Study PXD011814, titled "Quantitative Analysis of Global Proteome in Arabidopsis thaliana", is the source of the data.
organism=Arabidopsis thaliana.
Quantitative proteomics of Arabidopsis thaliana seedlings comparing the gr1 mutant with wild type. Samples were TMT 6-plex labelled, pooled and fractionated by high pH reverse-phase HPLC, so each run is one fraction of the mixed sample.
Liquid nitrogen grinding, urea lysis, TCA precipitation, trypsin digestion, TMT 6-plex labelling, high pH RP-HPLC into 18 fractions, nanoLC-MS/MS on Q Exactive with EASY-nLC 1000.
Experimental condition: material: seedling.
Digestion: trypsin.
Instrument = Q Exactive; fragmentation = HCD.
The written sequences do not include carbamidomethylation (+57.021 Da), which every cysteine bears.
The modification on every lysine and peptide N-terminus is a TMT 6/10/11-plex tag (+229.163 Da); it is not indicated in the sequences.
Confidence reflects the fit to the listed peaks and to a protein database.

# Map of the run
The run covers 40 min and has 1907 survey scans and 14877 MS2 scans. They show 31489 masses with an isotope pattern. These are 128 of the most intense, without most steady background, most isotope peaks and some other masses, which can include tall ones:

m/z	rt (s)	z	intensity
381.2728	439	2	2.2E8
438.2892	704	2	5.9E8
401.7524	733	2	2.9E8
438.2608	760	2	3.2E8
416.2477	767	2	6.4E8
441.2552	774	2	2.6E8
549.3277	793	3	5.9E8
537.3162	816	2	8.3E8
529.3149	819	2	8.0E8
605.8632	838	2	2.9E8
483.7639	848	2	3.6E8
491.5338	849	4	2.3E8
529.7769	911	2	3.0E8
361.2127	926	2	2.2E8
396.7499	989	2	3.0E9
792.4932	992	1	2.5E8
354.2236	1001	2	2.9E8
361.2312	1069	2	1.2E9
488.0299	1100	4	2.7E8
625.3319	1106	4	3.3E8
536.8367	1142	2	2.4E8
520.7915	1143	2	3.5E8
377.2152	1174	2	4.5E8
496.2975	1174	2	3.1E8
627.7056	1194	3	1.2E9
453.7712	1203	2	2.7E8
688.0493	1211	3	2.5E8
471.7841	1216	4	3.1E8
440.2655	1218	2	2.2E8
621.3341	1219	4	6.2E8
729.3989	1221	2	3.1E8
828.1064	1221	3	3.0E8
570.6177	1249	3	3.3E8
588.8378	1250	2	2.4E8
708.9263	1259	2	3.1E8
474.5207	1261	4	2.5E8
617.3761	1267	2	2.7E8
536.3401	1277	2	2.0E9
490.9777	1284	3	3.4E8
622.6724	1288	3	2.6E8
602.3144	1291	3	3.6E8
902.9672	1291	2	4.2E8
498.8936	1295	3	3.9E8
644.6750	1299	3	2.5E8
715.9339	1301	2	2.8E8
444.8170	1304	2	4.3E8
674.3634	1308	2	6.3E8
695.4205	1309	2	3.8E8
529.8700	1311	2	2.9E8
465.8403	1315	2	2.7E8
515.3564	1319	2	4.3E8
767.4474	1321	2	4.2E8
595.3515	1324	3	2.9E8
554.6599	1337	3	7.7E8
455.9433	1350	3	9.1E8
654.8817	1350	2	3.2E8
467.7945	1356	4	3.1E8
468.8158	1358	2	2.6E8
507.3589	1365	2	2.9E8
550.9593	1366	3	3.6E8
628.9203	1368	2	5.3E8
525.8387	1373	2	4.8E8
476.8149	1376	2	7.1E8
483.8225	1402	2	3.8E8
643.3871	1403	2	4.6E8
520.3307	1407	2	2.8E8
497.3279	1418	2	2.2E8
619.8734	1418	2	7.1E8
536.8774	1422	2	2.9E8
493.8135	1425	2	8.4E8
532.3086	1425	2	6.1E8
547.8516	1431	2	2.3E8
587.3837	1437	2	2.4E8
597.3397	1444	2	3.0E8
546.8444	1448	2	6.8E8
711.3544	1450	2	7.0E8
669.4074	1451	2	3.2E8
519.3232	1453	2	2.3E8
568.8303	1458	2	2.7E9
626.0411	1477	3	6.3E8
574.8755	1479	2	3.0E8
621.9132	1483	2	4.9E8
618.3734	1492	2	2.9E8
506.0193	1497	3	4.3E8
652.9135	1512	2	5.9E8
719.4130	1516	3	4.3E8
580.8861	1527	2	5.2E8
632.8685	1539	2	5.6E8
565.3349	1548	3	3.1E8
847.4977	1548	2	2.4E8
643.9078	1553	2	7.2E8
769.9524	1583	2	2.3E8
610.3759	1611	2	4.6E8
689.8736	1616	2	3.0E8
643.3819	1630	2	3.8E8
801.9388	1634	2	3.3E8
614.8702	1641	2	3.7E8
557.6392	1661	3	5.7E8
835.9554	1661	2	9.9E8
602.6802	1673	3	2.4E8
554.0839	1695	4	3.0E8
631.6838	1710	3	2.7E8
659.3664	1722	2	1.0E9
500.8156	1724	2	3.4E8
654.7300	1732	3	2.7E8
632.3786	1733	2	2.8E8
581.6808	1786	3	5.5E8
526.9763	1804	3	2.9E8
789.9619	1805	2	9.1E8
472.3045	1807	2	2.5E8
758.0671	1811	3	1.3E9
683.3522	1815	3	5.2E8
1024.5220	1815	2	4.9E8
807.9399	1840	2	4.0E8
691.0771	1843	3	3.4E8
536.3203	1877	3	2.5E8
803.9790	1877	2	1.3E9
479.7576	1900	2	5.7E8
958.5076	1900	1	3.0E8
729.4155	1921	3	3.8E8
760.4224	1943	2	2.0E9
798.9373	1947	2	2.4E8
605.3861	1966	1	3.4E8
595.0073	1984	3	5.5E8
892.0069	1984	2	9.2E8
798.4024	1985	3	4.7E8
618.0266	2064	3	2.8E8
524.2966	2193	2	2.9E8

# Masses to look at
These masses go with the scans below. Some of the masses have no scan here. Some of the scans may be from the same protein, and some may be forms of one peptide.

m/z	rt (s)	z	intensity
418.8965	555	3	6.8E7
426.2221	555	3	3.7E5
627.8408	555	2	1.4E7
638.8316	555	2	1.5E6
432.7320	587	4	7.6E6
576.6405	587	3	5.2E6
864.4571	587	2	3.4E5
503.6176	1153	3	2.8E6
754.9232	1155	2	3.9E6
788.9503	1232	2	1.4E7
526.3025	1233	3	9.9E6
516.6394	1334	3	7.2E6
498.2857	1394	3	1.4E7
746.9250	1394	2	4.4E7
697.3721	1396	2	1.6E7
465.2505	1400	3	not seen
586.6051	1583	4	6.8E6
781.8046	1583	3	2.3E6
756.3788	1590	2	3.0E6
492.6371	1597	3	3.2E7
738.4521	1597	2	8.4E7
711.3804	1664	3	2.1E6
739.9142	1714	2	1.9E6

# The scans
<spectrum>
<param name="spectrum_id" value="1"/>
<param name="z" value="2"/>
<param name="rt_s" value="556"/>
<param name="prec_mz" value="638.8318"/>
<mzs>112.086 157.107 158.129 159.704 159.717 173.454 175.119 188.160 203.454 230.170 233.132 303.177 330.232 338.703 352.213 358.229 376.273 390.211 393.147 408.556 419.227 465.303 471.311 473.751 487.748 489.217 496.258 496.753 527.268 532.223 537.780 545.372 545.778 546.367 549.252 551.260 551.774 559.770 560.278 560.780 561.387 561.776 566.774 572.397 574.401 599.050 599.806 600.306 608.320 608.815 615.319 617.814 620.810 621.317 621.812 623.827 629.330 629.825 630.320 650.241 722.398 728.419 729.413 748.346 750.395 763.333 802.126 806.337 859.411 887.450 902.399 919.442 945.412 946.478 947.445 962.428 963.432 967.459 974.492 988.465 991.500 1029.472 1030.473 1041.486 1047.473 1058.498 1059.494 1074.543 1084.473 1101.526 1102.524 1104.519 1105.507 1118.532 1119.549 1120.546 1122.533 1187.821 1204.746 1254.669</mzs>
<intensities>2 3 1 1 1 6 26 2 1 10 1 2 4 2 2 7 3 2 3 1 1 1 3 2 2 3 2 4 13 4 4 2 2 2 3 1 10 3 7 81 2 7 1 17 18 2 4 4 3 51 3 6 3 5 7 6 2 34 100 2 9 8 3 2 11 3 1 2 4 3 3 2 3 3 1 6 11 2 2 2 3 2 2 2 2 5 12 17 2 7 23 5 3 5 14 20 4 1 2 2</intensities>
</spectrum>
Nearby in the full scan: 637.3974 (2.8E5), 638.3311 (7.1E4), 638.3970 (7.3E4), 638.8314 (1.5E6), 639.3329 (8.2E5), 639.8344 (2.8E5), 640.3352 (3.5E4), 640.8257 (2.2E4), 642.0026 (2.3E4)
Sequences that fit: {"QLGAEHSQR, carrying a sodium ion in place of a proton (+21.982 Da) at an undetermined site": "90%"}
Source protein: Pyruvate dehydrogenase E1 component subunit beta-2, chloroplastic (PDH-E1 BETA, Q9C6Z3) (or a close relative)
Peaks accounted for:
  112.086 imm. R-NH3
  157.107 y1-H2O
  175.119 y1
  230.170 intact tag
  303.177 y2
  330.232 a1
  358.229 b1
  390.211 y3
  471.311 b2
  487.748 b7^2+
  527.268 y4
  551.774 b8^2+
  629.825 prec-H2O^2+
  630.320 prec-NH3^2+
  722.398 a5
  750.395 b5
  806.337 y7
  887.450 b6
  902.399 y8-NH3
  919.442 y8
  974.492 b7
  1074.543 a8
  1102.524 b8

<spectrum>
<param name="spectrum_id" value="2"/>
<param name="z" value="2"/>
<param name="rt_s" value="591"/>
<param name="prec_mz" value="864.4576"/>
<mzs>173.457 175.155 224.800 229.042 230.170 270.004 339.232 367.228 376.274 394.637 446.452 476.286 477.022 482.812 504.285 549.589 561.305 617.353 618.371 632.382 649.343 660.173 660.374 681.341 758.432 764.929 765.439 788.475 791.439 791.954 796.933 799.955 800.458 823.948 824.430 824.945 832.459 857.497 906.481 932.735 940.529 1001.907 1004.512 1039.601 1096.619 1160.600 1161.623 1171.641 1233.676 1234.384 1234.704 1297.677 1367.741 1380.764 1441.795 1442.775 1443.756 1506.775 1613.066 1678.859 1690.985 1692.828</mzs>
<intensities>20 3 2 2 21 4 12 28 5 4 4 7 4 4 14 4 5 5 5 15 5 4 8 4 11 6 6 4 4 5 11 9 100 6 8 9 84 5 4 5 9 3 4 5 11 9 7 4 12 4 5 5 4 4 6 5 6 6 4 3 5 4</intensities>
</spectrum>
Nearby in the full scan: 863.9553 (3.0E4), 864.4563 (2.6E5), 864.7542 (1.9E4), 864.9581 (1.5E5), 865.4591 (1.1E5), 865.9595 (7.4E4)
Sequences that fit: {"HHGVM(ox)VGM(ox)NQK": "99%"}
Source protein: Actin-8 (ACT8, Q96293) (or a close relative)
Peaks accounted for:
  230.170 intact tag
  339.232 a1
  367.228 b1
  376.274 y1
  476.286 a2
  504.285 b2
  561.305 b3
  618.371 y3
  632.382 a4
  649.343 y10-CH4SO^2+
  660.374 b4
  681.341 y10^2+
  758.432 y5-CH4SO
  832.459 prec-CH4SO^2+
  857.497 y6-CH4SO
  906.481 b6
  1297.677 y10-CH4SO

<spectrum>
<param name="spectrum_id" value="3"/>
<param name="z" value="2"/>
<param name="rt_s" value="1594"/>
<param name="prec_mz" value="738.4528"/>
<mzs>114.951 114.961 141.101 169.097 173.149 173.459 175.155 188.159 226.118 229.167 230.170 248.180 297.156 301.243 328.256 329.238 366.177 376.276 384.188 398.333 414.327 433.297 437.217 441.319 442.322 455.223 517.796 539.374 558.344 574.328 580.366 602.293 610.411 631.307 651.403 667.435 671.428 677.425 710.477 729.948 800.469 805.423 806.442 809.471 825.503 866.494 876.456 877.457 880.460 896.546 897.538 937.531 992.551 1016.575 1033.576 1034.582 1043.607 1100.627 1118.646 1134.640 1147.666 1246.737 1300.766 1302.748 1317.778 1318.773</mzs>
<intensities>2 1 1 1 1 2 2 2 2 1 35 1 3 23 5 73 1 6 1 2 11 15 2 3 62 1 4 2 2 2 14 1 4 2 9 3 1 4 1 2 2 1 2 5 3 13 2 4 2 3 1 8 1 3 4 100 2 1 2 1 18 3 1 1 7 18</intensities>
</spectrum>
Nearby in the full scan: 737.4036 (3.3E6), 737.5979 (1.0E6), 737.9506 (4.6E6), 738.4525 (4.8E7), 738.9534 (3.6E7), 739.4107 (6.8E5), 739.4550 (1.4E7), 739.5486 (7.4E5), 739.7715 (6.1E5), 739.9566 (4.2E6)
Sequences that fit: {"VIPAGASAFGK": "99%"}
Source protein: Small ribosomal subunit protein uS17x (RPS11C, P42733)
Peaks accounted for:
  141.101 PA-CO internal
  169.097 PA internal
  226.118 PAG internal
  230.170 intact tag
  297.156 PAGA internal
  301.243 a1
  329.238 b1
  376.276 y1
  384.188 PAGAS internal
  414.327 a2
  433.297 y2
  442.322 b2
  455.223 PAGASA internal
  517.796 y9^2+
  539.374 b3
  580.366 y3
  610.411 b4
  651.403 y4
  667.435 b5
  809.471 y6
  825.503 b7
  866.494 y7
  896.546 b8
  937.531 y8
  1016.575 y9-H2O
  1034.582 y9
  1043.607 b9
  1100.627 b10
  1147.666 y10

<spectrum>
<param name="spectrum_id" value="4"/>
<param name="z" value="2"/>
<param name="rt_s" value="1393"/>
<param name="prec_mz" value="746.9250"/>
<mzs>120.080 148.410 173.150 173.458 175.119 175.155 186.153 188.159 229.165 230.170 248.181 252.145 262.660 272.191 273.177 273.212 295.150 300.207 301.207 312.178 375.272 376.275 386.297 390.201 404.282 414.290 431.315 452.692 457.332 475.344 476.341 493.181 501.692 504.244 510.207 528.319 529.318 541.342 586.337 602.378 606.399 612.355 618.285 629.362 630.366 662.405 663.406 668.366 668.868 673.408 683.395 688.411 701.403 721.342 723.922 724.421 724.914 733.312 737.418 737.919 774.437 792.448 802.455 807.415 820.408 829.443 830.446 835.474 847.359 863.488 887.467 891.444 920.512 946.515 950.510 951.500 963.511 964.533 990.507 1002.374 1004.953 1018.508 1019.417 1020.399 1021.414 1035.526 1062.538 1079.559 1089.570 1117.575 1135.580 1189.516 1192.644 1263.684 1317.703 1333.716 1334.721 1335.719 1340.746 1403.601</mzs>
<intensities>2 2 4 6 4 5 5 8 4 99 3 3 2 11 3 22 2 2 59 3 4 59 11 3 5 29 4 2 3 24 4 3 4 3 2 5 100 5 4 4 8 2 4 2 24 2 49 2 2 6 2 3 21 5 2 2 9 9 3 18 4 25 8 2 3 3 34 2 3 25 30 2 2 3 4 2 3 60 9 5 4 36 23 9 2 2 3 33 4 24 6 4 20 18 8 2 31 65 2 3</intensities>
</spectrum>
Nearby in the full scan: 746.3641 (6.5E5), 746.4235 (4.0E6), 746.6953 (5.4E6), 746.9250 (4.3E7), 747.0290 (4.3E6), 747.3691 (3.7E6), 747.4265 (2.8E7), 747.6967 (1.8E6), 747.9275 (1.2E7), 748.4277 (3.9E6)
Sequences that fit: {"AIDTAEGMVK": "99%"}
Source protein: Dihydrolipoyl dehydrogenase 2, mitochondrial (LPD2, Q9M5K2)
Peaks accounted for:
  230.170 intact tag
  273.212 a1
  301.207 b1
  376.275 y1
  386.297 a2
  414.290 b2
  457.332 y2-H2O
  475.344 y2
  529.318 b3
  612.355 b4-H2O
  630.366 b4
  663.406 y4
  673.408 a5
  683.395 b5-H2O
  701.403 b5
  737.919 prec-H2O^2+
  774.437 y5-H2O
  792.448 y5
  802.455 a6
  830.446 b6
  863.488 y6
  887.467 b7
  946.515 y7-H2O
  964.533 y7
  990.507 a8
  1018.508 b8
  1062.538 y8-NH3
  1079.559 y8
  1117.575 b9
  1192.644 y9

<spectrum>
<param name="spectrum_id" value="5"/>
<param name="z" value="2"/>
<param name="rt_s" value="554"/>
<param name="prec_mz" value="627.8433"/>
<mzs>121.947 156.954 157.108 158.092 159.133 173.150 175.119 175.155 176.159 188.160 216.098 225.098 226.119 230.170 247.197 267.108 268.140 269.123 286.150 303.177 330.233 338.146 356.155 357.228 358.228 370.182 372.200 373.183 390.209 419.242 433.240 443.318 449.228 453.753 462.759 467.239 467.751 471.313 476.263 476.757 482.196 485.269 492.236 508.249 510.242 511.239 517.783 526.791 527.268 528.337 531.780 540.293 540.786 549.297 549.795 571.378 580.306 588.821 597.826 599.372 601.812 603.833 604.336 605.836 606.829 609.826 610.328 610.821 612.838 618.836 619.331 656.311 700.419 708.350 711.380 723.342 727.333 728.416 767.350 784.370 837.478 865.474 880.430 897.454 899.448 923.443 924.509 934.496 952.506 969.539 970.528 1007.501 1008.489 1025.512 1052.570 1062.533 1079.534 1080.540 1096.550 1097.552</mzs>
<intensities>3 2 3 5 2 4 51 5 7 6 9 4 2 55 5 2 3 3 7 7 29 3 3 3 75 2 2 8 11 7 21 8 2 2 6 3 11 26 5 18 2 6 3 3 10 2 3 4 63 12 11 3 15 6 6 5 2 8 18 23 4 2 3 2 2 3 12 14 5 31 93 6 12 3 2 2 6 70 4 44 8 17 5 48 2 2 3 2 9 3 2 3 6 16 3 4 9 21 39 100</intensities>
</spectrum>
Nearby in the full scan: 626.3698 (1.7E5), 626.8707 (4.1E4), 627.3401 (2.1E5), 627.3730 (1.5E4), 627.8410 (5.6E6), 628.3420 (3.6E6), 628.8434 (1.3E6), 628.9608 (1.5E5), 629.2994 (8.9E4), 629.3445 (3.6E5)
Against scan 1, this peptide measures about 21.98 Da lighter. Recurring here: that scan's b1, b2, y1, y2, y3 and y4. Moved by the same mass, divided by the ion's charge: scan 1's b5 to 728.416, b6 to 865.474, b7 to 952.506, b7^2+ to 476.757, b8^2+ to 540.786.
Sequences that fit: {"QLGAEHSQR": "99%"}
Source protein: Pyruvate dehydrogenase E1 component subunit beta-2, chloroplastic (PDH-E1 BETA, Q9C6Z3) (or a close relative)
Peaks accounted for:
  157.108 y1-H2O
  158.092 y1-NH3
  175.119 y1
  216.098 SQ internal
  225.098 HS internal
  230.170 intact tag
  267.108 EH internal
  286.150 y2-NH3
  303.177 y2
  330.233 a1
  338.146 AEH internal
  358.228 b1
  372.200 y3-H2O
  373.183 y3-NH3
  390.209 y3
  433.240 b6^2+
  443.318 a2
  449.228 y8^2+
  467.751 b7-H2O^2+
  471.313 b2
  476.757 b7^2+
  482.196 EHSQ internal
  510.242 y4-NH3
  527.268 y4
  528.337 b3
  531.780 b8-H2O^2+
  540.786 b8^2+
  571.378 a4
  599.372 b4
  618.836 prec-H2O^2+
  619.331 prec-NH3^2+
  656.311 y5
  700.419 a5
  728.416 b5
  767.350 y7-NH3
  784.370 y7
  837.478 a6
  865.474 b6
  880.430 y8-NH3
  897.454 y8
  924.509 a7
  934.496 b7-H2O
  952.506 b7

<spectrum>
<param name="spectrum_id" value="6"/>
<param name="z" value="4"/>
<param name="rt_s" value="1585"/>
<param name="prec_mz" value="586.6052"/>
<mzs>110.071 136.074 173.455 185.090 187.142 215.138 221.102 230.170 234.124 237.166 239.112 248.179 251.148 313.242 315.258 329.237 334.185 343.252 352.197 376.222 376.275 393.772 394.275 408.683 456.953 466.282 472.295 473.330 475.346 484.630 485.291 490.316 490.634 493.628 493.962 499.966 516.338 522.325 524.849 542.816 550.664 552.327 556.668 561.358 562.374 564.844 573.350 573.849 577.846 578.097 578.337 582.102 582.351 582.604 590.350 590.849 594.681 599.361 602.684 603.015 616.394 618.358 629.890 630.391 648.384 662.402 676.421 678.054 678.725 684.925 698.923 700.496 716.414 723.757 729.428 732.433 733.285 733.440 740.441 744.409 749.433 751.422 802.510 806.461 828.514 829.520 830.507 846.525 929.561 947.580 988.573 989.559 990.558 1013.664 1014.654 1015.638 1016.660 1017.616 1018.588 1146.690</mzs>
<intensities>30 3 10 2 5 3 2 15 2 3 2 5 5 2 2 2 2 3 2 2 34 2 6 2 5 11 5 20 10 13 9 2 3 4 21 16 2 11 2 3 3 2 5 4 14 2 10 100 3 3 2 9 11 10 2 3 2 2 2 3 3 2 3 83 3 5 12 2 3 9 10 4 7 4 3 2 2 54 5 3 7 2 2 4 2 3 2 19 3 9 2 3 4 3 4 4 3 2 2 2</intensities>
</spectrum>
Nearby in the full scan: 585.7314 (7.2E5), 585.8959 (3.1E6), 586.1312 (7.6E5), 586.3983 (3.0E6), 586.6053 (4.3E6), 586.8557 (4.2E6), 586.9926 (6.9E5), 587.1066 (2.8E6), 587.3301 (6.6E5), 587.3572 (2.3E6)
Sequences that fit: {"SLKPFDLHTIGNSVK": "99%"}
Source protein: Pyruvate dehydrogenase E1 component subunit beta-2, chloroplastic (PDH-E1 BETA, Q9C6Z3)
Peaks accounted for:
  110.071 imm. H
  187.142 TI-CO internal
  215.138 TI internal
  221.102 HT-H2O internal
  230.170 intact tag
  239.112 HT internal
  251.148 LH internal
  334.185 LHT-H2O internal
  352.197 LHT internal
  376.275 y1
  394.275 b3^2+
  466.282 b8^3+
  475.346 y2
  499.966 b9^3+
  516.338 b5^2+
  542.816 y8^2+
  556.668 b11^3+
  562.374 y3
  564.844 b6-H2O^2+
  573.849 b6^2+
  582.102 prec-H2O^4+
  582.351 prec-NH3^4+
  582.604 prec-NH3^4+ M+1
  590.350 y9-H2O^2+
  590.849 y9-NH3^2+
  594.681 b12^3+
  599.361 y9^2+
  630.391 b7^2+
  676.421 y4
  698.923 b8^2+
  716.414 y5-NH3
  733.440 y5
  740.441 b9-H2O^2+
  828.514 y6-H2O
  846.525 y6
  929.561 y7-H2O
  947.580 y7
  1013.664 b5-H2O
  1146.690 b6

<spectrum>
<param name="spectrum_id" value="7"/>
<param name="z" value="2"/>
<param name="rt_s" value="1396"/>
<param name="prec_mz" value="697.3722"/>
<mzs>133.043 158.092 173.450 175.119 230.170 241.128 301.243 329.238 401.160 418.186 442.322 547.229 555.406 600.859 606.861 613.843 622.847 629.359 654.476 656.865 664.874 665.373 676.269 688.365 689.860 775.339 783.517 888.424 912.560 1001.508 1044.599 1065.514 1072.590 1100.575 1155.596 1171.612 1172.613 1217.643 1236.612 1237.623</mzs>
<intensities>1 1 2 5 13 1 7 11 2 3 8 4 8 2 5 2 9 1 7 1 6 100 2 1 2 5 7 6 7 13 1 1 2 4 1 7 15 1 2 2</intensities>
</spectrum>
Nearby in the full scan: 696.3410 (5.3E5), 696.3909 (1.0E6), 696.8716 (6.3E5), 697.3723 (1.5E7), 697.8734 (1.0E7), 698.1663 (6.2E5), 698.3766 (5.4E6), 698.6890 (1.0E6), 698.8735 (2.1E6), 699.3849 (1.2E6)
Sequences that fit: {"VLIVEECM(ox)R": "99%"}
Source protein: Pyruvate dehydrogenase E1 component subunit beta-2, chloroplastic (PDH-E1 BETA, Q9C6Z3) (or a close relative)
Peaks accounted for:
  133.043 imm. C(cam)
  158.092 y1-NH3
  175.119 y1
  230.170 intact tag
  301.243 a1
  329.238 b1
  418.186 y3-CH4SO
  442.322 b2
  547.229 y4-CH4SO
  555.406 b3
  654.476 b4
  665.373 prec-CH4SO^2+
  676.269 y5-CH4SO
  688.365 prec-H2O^2+
  775.339 y6-CH4SO
  783.517 b5
  888.424 y7-CH4SO
  912.560 b6
  1001.508 y8-CH4SO
  1044.599 a7
  1065.514 y8
  1072.590 b7

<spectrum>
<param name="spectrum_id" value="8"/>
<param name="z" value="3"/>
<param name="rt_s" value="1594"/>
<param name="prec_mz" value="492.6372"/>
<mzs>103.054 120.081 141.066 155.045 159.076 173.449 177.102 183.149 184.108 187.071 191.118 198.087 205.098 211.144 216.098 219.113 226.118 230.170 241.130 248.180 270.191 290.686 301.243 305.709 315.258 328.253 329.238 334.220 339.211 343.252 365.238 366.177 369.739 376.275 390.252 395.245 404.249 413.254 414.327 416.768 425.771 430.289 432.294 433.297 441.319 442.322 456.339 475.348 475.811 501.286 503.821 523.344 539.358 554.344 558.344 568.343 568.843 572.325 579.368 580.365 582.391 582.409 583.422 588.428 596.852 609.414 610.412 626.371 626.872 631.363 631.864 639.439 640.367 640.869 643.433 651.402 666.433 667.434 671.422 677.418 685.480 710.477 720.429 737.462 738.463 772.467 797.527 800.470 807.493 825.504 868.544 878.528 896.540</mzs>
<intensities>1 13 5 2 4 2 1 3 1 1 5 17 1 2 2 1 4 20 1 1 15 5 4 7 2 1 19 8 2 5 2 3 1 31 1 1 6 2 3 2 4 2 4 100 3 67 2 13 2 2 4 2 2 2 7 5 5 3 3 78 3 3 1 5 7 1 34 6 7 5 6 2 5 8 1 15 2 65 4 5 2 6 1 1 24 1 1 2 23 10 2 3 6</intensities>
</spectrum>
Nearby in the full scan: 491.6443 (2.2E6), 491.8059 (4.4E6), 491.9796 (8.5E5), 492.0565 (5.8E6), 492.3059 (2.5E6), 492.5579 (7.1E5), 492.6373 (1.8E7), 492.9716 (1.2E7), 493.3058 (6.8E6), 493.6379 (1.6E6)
Same neutral mass as scan 3, in a different charge state and at about the same time. Shared peaks include that scan's b4, b5, b7, b8, y1, y2, y3 and y4.
Sequences that fit: {"VIPAGASAFGK": "99%"}
Source protein: Small ribosomal subunit protein uS17x (RPS11C, P42733)
Peaks accounted for:
  120.081 imm. F
  141.066 AS-H2O internal
  159.076 AS internal
  177.102 FG-CO internal
  183.149 IP-CO internal
  191.118 AF-CO internal
  198.087 GAS-H2O internal
  205.098 FG internal
  211.144 IP internal
  216.098 GAS internal
  219.113 AF internal
  226.118 PAG internal
  230.170 intact tag
  290.686 y3^2+
  301.243 a1
  329.238 b1
  376.275 y1
  414.327 a2
  433.297 y2
  442.322 b2
  580.365 y3
  610.412 b4
  639.439 a5
  651.402 y4
  667.434 b5
  710.477 a6
  720.429 y5-H2O
  738.463 b6
  807.493 b7-H2O
  825.504 b7
  868.544 a8
  878.528 b8-H2O
  896.540 b8

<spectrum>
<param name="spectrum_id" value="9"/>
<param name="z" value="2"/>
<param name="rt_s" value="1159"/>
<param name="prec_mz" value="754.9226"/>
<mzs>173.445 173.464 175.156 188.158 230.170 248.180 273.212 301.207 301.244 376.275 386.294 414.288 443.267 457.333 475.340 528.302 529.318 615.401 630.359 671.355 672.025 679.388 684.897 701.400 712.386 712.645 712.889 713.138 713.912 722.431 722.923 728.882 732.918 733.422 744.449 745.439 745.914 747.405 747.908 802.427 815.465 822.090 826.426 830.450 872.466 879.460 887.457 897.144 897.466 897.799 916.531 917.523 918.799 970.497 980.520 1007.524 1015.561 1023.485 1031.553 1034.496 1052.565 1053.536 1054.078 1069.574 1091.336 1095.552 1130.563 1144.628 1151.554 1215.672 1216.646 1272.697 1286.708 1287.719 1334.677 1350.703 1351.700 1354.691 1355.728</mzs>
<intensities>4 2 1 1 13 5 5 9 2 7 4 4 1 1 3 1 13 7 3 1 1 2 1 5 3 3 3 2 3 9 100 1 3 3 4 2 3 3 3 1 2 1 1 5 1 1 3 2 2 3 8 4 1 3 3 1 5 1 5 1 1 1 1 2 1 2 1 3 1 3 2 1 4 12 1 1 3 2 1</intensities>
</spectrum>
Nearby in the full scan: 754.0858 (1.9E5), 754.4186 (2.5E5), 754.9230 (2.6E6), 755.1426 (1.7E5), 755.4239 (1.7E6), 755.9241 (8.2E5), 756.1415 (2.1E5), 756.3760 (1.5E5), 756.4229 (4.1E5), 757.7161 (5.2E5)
Relative to scan 4, the neutral mass is about 16.00 Da heavier. Shared peaks include scan 4's b2, b3, b4, b5, b6, b7, y1 and y2. Moved by the same mass: scan 4's b8 to 1034.496, y4 to 679.388, y7 to 980.520, y8 to 1095.552.
Sequences that fit: {"AIDTAEGM(ox)VK": "99%"}
Source protein: Dihydrolipoyl dehydrogenase 2, mitochondrial (LPD2, Q9M5K2)
Peaks accounted for:
  230.170 intact tag
  273.212 a1
  301.207 b1
  376.275 y1
  386.294 a2
  414.288 b2
  457.333 y2-H2O
  475.340 y2
  529.318 b3
  615.401 y4-CH4SO
  630.359 b4
  679.388 y4
  701.400 b5
  722.923 prec-CH4SO^2+
  745.914 prec-H2O^2+
  830.450 b6
  879.460 y6
  887.457 b7
  970.497 b8-CH4SO
  980.520 y7
  1031.553 y8-CH4SO
  1034.496 b8
  1095.552 y8
  1144.628 y9-CH4SO

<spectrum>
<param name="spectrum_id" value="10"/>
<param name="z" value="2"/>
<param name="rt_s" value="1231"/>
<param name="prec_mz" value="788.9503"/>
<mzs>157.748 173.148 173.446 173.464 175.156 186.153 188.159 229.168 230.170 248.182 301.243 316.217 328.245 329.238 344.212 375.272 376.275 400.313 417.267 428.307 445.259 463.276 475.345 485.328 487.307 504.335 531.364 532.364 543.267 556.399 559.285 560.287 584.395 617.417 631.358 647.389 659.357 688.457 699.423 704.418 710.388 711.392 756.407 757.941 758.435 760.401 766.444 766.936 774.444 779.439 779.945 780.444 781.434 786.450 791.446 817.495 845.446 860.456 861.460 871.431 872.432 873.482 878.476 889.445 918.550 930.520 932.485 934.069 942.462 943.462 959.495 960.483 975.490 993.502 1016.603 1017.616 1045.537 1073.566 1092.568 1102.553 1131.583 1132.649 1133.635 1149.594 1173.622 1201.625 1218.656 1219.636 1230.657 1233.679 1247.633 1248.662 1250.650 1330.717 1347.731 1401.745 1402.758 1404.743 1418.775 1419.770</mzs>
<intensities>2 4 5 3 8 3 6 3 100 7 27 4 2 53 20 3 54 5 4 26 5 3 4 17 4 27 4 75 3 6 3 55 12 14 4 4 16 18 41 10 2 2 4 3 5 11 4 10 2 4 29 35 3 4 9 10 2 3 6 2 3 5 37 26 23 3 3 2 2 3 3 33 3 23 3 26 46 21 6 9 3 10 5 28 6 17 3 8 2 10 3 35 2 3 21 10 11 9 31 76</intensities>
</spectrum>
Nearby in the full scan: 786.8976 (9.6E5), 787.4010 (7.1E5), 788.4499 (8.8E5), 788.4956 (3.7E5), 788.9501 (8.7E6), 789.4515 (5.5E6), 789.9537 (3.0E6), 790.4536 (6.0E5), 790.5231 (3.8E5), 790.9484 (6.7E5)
Sequences that fit: {"VVGVDSSGDGVK": "99%"}
Source protein: Dihydrolipoyl dehydrogenase 2, mitochondrial (LPD2, Q9M5K2)
Peaks accounted for:
  230.170 intact tag
  301.243 a1
  329.238 b1
  376.275 y1
  400.313 a2
  428.307 b2
  475.345 y2
  485.328 b3
  532.364 y3
  556.399 a4
  584.395 b4
  647.389 y4
  699.423 b5
  704.418 y5
  779.945 prec-H2O^2+
  780.444 prec-NH3^2+
  786.450 b6
  791.446 y6
  873.482 b7
  878.476 y7
  975.490 y8-H2O
  993.502 y8
  1045.537 b9
  1092.568 y9
  1102.553 b10
  1131.583 y10-H2O
  1149.594 y10
  1173.622 a11
  1201.625 b11
  1230.657 y11-H2O
  1248.662 y11

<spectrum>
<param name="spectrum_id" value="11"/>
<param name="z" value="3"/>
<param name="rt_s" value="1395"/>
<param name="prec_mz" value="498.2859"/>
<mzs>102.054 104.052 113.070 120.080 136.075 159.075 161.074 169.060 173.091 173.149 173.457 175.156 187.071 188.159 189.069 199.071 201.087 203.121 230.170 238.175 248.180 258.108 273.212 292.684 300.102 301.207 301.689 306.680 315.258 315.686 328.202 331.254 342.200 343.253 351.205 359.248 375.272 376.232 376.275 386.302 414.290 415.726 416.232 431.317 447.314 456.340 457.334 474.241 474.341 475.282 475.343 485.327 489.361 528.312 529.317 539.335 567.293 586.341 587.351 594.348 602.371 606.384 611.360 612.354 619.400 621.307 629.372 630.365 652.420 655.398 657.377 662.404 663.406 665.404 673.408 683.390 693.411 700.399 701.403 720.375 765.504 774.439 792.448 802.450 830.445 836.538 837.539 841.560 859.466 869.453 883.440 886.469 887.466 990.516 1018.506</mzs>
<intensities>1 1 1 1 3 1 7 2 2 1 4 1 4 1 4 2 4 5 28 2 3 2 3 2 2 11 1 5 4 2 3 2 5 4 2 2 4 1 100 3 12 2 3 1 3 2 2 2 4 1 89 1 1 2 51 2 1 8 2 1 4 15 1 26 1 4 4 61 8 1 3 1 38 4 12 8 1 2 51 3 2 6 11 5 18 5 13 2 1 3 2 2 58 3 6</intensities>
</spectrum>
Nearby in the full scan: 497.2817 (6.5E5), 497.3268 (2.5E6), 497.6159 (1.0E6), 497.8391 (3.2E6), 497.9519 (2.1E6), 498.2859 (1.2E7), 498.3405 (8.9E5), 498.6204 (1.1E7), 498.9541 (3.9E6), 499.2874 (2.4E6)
Same neutral mass as scan 4, at another charge and at about the same time. Shared peaks include that scan's b5, b6, b7, b8, y1, y2, y4 and y5.
Sequences that fit: {"AIDTAEGMVK": "99%"}
Source protein: Dihydrolipoyl dehydrogenase 2, mitochondrial (LPD2, Q9M5K2)
Peaks accounted for:
  102.054 imm. E
  104.052 imm. M
  159.075 EG-CO internal
  161.074 GM-CO internal
  169.060 EG-H2O internal
  173.091 TA internal
  187.071 EG internal
  189.069 GM internal
  201.087 AE internal
  230.170 intact tag
  238.175 y2^2+
  258.108 AEG internal
  273.212 a1
  301.207 b1
  359.248 y1-NH3
  376.275 y1
  414.290 b2
  457.334 y2-H2O
  475.343 y2
  529.317 b3
  602.371 a4
  606.384 y3
  612.354 b4-H2O
  630.365 b4
  663.406 y4
  673.408 a5
  683.390 b5-H2O
  701.403 b5
  774.439 y5-H2O
  792.448 y5
  802.450 a6
  830.445 b6
  859.466 a7
  869.453 b7-H2O
  887.466 b7
  990.516 a8
  1018.506 b8

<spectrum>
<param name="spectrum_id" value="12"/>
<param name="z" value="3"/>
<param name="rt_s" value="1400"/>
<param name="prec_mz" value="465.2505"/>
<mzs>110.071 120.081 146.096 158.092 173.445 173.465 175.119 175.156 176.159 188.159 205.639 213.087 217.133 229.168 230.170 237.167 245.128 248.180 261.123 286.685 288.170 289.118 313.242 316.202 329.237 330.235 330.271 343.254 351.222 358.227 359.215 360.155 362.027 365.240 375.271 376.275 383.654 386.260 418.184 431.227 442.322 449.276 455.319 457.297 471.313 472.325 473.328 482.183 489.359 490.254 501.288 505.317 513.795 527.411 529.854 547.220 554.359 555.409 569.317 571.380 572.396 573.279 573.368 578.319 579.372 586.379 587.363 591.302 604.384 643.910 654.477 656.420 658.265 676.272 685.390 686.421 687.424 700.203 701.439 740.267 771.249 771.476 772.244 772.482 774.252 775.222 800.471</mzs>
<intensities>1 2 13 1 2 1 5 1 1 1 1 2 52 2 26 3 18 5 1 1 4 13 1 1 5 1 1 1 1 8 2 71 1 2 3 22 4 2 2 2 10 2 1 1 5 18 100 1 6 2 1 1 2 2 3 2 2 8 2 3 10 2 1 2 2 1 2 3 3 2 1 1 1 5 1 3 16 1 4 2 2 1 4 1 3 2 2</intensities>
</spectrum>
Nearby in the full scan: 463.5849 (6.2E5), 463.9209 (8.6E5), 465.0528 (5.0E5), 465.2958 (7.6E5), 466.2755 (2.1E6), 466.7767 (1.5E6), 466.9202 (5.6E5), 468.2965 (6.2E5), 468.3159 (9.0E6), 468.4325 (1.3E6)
The same neutral mass as scan 7, at another charge and at about the same time. Recurring here: that scan's b1, b2, b3, b4 and y1.
Sequences that fit: {"VLIVEECM(ox)R": "90%"}
Source protein: Pyruvate dehydrogenase E1 component subunit beta-2, chloroplastic (PDH-E1 BETA, Q9C6Z3) (or a close relative)
Peaks accounted for:
  158.092 y1-NH3
  175.119 y1
  230.170 intact tag
  329.237 b1
  418.184 y3-CH4SO
  442.322 b2
  482.183 y3
  527.411 a3
  555.409 b3
  654.477 b4
  676.272 y5-CH4SO
  740.267 y5

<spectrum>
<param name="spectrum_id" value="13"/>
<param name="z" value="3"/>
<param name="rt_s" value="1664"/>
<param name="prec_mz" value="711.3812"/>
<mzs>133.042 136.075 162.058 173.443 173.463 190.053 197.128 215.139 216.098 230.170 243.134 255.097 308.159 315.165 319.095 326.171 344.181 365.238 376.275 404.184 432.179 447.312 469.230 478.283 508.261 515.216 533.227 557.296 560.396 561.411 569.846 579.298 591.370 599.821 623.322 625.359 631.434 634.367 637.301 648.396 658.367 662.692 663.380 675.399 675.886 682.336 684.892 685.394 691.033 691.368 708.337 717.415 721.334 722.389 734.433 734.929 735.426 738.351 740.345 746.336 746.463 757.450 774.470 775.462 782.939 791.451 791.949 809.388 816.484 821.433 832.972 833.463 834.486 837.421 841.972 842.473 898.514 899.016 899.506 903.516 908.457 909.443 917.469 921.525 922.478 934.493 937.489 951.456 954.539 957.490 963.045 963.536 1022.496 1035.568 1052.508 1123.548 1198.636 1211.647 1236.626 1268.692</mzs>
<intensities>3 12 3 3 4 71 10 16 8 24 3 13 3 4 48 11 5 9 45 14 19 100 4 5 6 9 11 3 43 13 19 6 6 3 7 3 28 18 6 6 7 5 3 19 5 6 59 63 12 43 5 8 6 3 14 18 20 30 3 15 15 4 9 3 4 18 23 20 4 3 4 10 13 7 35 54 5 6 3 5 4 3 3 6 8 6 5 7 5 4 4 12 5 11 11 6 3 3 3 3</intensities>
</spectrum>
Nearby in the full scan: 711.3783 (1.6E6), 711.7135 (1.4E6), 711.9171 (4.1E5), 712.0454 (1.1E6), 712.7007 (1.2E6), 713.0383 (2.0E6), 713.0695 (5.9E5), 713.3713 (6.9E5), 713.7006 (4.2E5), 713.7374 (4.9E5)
Sequences that fit: {"TFLGSVSNYCVNNAK": "99%"}
Source protein: hypothetical protein (At1g68300, A0A178W6R0)
Peaks accounted for:
  133.042 imm. C(cam)
  136.075 imm. Y
  230.170 intact tag
  376.275 y1
  447.312 y2
  478.283 b2
  591.370 b3
  648.396 b4
  658.367 y4-NH3
  675.399 y4
  717.415 b5-H2O
  735.426 b5
  757.450 y5-NH3
  774.470 y5
  816.484 b6-H2O
  834.486 b6
  903.516 b7-H2O
  917.469 y6-NH3
  921.525 b7
  934.493 y6
  1035.568 b8
  1198.636 b9

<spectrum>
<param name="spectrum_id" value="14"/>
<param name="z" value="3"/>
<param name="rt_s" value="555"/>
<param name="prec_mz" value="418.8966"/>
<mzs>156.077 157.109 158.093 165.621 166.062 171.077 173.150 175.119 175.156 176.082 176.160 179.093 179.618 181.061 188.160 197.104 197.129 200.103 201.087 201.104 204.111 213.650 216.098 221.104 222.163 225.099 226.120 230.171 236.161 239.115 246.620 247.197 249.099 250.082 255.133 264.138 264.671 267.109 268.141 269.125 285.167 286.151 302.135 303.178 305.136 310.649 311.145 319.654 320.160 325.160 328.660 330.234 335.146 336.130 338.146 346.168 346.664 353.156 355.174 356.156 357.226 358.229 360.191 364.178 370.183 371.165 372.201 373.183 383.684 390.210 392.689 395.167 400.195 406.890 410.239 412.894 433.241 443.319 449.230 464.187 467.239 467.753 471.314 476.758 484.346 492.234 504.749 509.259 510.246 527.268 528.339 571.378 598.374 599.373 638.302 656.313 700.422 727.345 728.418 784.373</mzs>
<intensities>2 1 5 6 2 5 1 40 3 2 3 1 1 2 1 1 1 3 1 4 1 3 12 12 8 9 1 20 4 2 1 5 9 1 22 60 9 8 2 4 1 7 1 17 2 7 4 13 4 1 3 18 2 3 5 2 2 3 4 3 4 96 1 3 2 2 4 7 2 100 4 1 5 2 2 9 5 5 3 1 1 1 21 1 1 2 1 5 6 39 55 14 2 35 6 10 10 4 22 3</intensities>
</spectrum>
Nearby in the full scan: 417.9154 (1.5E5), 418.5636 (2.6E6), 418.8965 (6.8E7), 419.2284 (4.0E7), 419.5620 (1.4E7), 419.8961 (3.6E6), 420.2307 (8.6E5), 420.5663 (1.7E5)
Same neutral mass as scan 5, in a different charge state and at about the same time. Recurring here: scan 5's b7^2+, y1, y2, y3, y4, y5, y7 and y8^2+.
Sequences that fit: {"QLGAEHSQR": "99%"}
Source protein: Pyruvate dehydrogenase E1 component subunit beta-2, chloroplastic (PDH-E1 BETA, Q9C6Z3) (or a close relative)
Peaks accounted for:
  157.109 y1-H2O
  158.093 y1-NH3
  175.119 y1
  197.104 HS-CO internal
  201.087 AE internal
  216.098 SQ internal
  225.099 HS internal
  230.171 intact tag
  239.115 EH-CO internal
  249.099 EH-H2O internal
  255.133 y4-H2O^2+
  264.138 y4^2+
  267.109 EH internal
  285.167 y2-H2O
  286.151 y2-NH3
  303.178 y2
  319.654 y5-H2O^2+
  328.660 y5^2+
  330.234 a1
  335.146 HSQ-H2O internal
  338.146 AEH internal
  353.156 HSQ internal
  355.174 y6-H2O^2+
  358.229 b1
  364.178 y6^2+
  372.201 y3-H2O
  373.183 y3-NH3
  383.684 y7-H2O^2+
  390.210 y3
  392.689 y7^2+
  395.167 GAEH internal
  412.894 prec-H2O^3+
  433.241 b6^2+
  443.319 a2
  449.230 y8^2+
  467.753 b7-H2O^2+
  471.314 b2
  476.758 b7^2+
  509.259 y4-H2O
  510.246 y4-NH3
  527.268 y4
  528.339 b3
  571.378 a4
  599.373 b4
  638.302 y5-H2O
  656.313 y5
  700.422 a5
  727.345 y6
  728.418 b5
  784.373 y7

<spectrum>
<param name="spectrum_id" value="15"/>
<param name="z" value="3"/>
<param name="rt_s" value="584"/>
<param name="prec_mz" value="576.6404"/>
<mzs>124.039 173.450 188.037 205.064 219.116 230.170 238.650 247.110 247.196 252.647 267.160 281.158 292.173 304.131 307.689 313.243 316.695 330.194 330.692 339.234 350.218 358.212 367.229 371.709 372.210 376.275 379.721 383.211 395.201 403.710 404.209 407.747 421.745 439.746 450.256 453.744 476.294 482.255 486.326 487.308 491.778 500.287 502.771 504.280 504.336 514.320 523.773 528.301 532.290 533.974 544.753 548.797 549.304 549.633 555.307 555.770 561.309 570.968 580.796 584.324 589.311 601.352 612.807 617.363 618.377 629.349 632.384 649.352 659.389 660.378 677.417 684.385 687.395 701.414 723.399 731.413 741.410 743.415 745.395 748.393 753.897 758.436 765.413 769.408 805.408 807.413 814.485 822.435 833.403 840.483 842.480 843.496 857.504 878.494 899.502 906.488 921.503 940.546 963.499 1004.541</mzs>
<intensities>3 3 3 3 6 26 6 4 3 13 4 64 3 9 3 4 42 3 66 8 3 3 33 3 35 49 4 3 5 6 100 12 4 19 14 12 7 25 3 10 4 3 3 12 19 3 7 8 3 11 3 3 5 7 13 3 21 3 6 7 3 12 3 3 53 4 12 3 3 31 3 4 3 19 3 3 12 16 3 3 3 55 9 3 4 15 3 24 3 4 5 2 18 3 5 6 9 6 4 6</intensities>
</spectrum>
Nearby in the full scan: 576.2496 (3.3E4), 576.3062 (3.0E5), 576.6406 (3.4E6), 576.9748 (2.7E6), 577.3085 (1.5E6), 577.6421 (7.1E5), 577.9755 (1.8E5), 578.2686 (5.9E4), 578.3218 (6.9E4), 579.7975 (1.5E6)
Same neutral mass as scan 2, in a different charge state and at about the same time. Shared peaks include that scan's b1, b3, b4, b6, y1 and y3.
Sequences that fit: {"HHGVM(ox)VGM(ox)NQK": "99%"}
Source protein: Actin-8 (ACT8, Q96293) (or a close relative)
Peaks accounted for:
  205.064 GM(ox) internal
  219.116 VM(ox)-CO internal
  230.170 intact tag
  247.110 VM(ox) internal
  252.647 b2^2+
  281.158 b3^2+
  304.131 GVM(ox) internal
  330.692 b4^2+
  339.234 a1
  367.229 b1
  376.275 y1
  383.211 y4^2+
  395.201 b5-H2O^2+
  404.209 b5^2+
  453.744 b6^2+
  476.294 a2
  482.255 b7^2+
  486.326 y2-H2O
  487.308 y2-NH3
  504.336 y2
  555.307 prec-CH4SO^3+
  555.770 b8^2+
  561.309 b3
  570.968 prec-NH3^3+
  601.352 y3-NH3
  618.377 y3
  632.384 a4
  660.378 b4
  701.414 y4-CH4SO
  743.415 b5-CH4SO
  758.436 y5-CH4SO
  765.413 y4
  805.408 y5-NH3
  807.413 b5
  822.435 y5
  842.480 b6-CH4SO
  857.504 y6-CH4SO
  899.502 b7-CH4SO
  906.488 b6
  921.503 y6
  963.499 b7
  1004.541 y7-CH4SO

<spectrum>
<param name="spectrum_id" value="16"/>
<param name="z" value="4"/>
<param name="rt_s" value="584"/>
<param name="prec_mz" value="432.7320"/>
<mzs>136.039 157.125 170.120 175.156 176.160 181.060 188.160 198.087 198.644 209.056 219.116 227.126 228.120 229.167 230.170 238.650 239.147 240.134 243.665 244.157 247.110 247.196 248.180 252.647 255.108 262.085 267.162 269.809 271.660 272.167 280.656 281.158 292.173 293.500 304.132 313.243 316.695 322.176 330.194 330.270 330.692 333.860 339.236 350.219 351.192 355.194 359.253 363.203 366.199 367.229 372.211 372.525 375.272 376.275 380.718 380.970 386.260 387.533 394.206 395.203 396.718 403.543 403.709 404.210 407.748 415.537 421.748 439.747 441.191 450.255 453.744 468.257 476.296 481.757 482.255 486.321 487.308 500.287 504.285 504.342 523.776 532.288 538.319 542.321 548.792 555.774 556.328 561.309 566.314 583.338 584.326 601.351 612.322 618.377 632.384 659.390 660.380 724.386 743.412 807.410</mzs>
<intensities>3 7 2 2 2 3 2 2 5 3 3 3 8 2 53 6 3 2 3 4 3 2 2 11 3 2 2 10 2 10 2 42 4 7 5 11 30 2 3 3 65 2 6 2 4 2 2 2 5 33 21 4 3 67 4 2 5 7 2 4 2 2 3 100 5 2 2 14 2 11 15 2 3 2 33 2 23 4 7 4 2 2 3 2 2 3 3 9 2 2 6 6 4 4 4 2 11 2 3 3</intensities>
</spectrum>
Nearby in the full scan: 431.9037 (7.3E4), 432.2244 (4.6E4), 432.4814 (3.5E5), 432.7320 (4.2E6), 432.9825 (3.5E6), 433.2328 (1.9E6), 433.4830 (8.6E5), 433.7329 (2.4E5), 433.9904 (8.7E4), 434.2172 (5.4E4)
Same neutral mass as scan 15, at another charge and at about the same time. Recurring here: scan 15's b4^2+, b5, b5^2+, b6^2+, b7^2+, b8^2+, y1 and y3.
Sequences that fit: {"HHGVM(ox)VGM(ox)NQK": "99%"}
Source protein: Actin-8 (ACT8, Q96293) (or a close relative)
Peaks accounted for:
  219.116 VM(ox)-CO internal
  230.170 intact tag
  244.157 y2-NH3^2+
  247.110 VM(ox) internal
  252.647 b2^2+
  262.085 M(ox)N internal
  269.809 b5^3+
  281.158 b3^2+
  304.132 GVM(ox) internal
  330.692 b4^2+
  339.236 a1
  359.253 y1-NH3
  367.229 b1
  376.275 y1
  395.203 b5-H2O^2+
  404.210 b5^2+
  441.191 HGVM(ox) internal
  453.744 b6^2+
  476.296 a2
  482.255 b7^2+
  486.321 y2-H2O
  487.308 y2-NH3
  504.285 b2
  555.774 b8^2+
  561.309 b3
  601.351 y3-NH3
  618.377 y3
  632.384 a4
  660.380 b4
  743.412 b5-CH4SO
  807.410 b5

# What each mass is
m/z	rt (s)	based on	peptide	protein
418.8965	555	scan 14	QLGAEHSQR	PDH-E1 BETA (or a close relative)
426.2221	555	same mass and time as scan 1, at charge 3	QLGAEHSQR plus a sodium ion in place of a proton (+21.982 Da), site not determined	PDH-E1 BETA (or a close relative)
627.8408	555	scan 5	QLGAEHSQR	PDH-E1 BETA (or a close relative)
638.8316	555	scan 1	QLGAEHSQR plus a sodium ion in place of a proton (+21.982 Da), site not determined	PDH-E1 BETA (or a close relative)
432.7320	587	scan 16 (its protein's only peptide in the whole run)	HHGVM(ox)VGM(ox)NQK	ACT8 (or a close relative) (rests on one peptide)
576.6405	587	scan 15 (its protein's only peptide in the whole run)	HHGVM(ox)VGM(ox)NQK	ACT8 (or a close relative) (rests on one peptide)
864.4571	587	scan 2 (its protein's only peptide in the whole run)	HHGVM(ox)VGM(ox)NQK	ACT8 (or a close relative) (rests on one peptide)
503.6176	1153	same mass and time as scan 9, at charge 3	AIDTAEGM(ox)VK	LPD2
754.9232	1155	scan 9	AIDTAEGM(ox)VK	LPD2
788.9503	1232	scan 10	VVGVDSSGDGVK	LPD2
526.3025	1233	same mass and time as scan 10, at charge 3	VVGVDSSGDGVK	LPD2
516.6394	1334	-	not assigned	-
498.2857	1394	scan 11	AIDTAEGMVK	LPD2
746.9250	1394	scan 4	AIDTAEGMVK	LPD2
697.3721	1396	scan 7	VLIVEECM(ox)R	PDH-E1 BETA (or a close relative)
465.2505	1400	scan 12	VLIVEECM(ox)R	PDH-E1 BETA (or a close relative)
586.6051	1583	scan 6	SLKPFDLHTIGNSVK	PDH-E1 BETA
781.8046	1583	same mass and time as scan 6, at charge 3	SLKPFDLHTIGNSVK	PDH-E1 BETA
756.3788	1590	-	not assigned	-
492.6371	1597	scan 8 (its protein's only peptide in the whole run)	VIPAGASAFGK	RPS11C (rests on one peptide)
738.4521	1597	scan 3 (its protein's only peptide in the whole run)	VIPAGASAFGK	RPS11C (rests on one peptide)
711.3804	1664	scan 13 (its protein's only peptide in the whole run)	TFLGSVSNYCVNNAK	hypothetical protein (A0A178W6R0) (rests on one peptide)
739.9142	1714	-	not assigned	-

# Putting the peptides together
- Scans 1, 5, 6, 7, 12 and 14: 3 peptides of Pyruvate dehydrogenase E1 component subunit beta-2, chloroplastic (PDH-E1 BETA, Q9C6Z3). These scans cover residues 206-214, 319-333 and 338-346 of its 406 residues. 2 of the peptides could also come from a close relative.
- Scans 4, 9, 10 and 11: 2 peptides of Dihydrolipoyl dehydrogenase 2, mitochondrial (LPD2, Q9M5K2). These scans cover residues 278-289 and 430-439 of its 507 residues.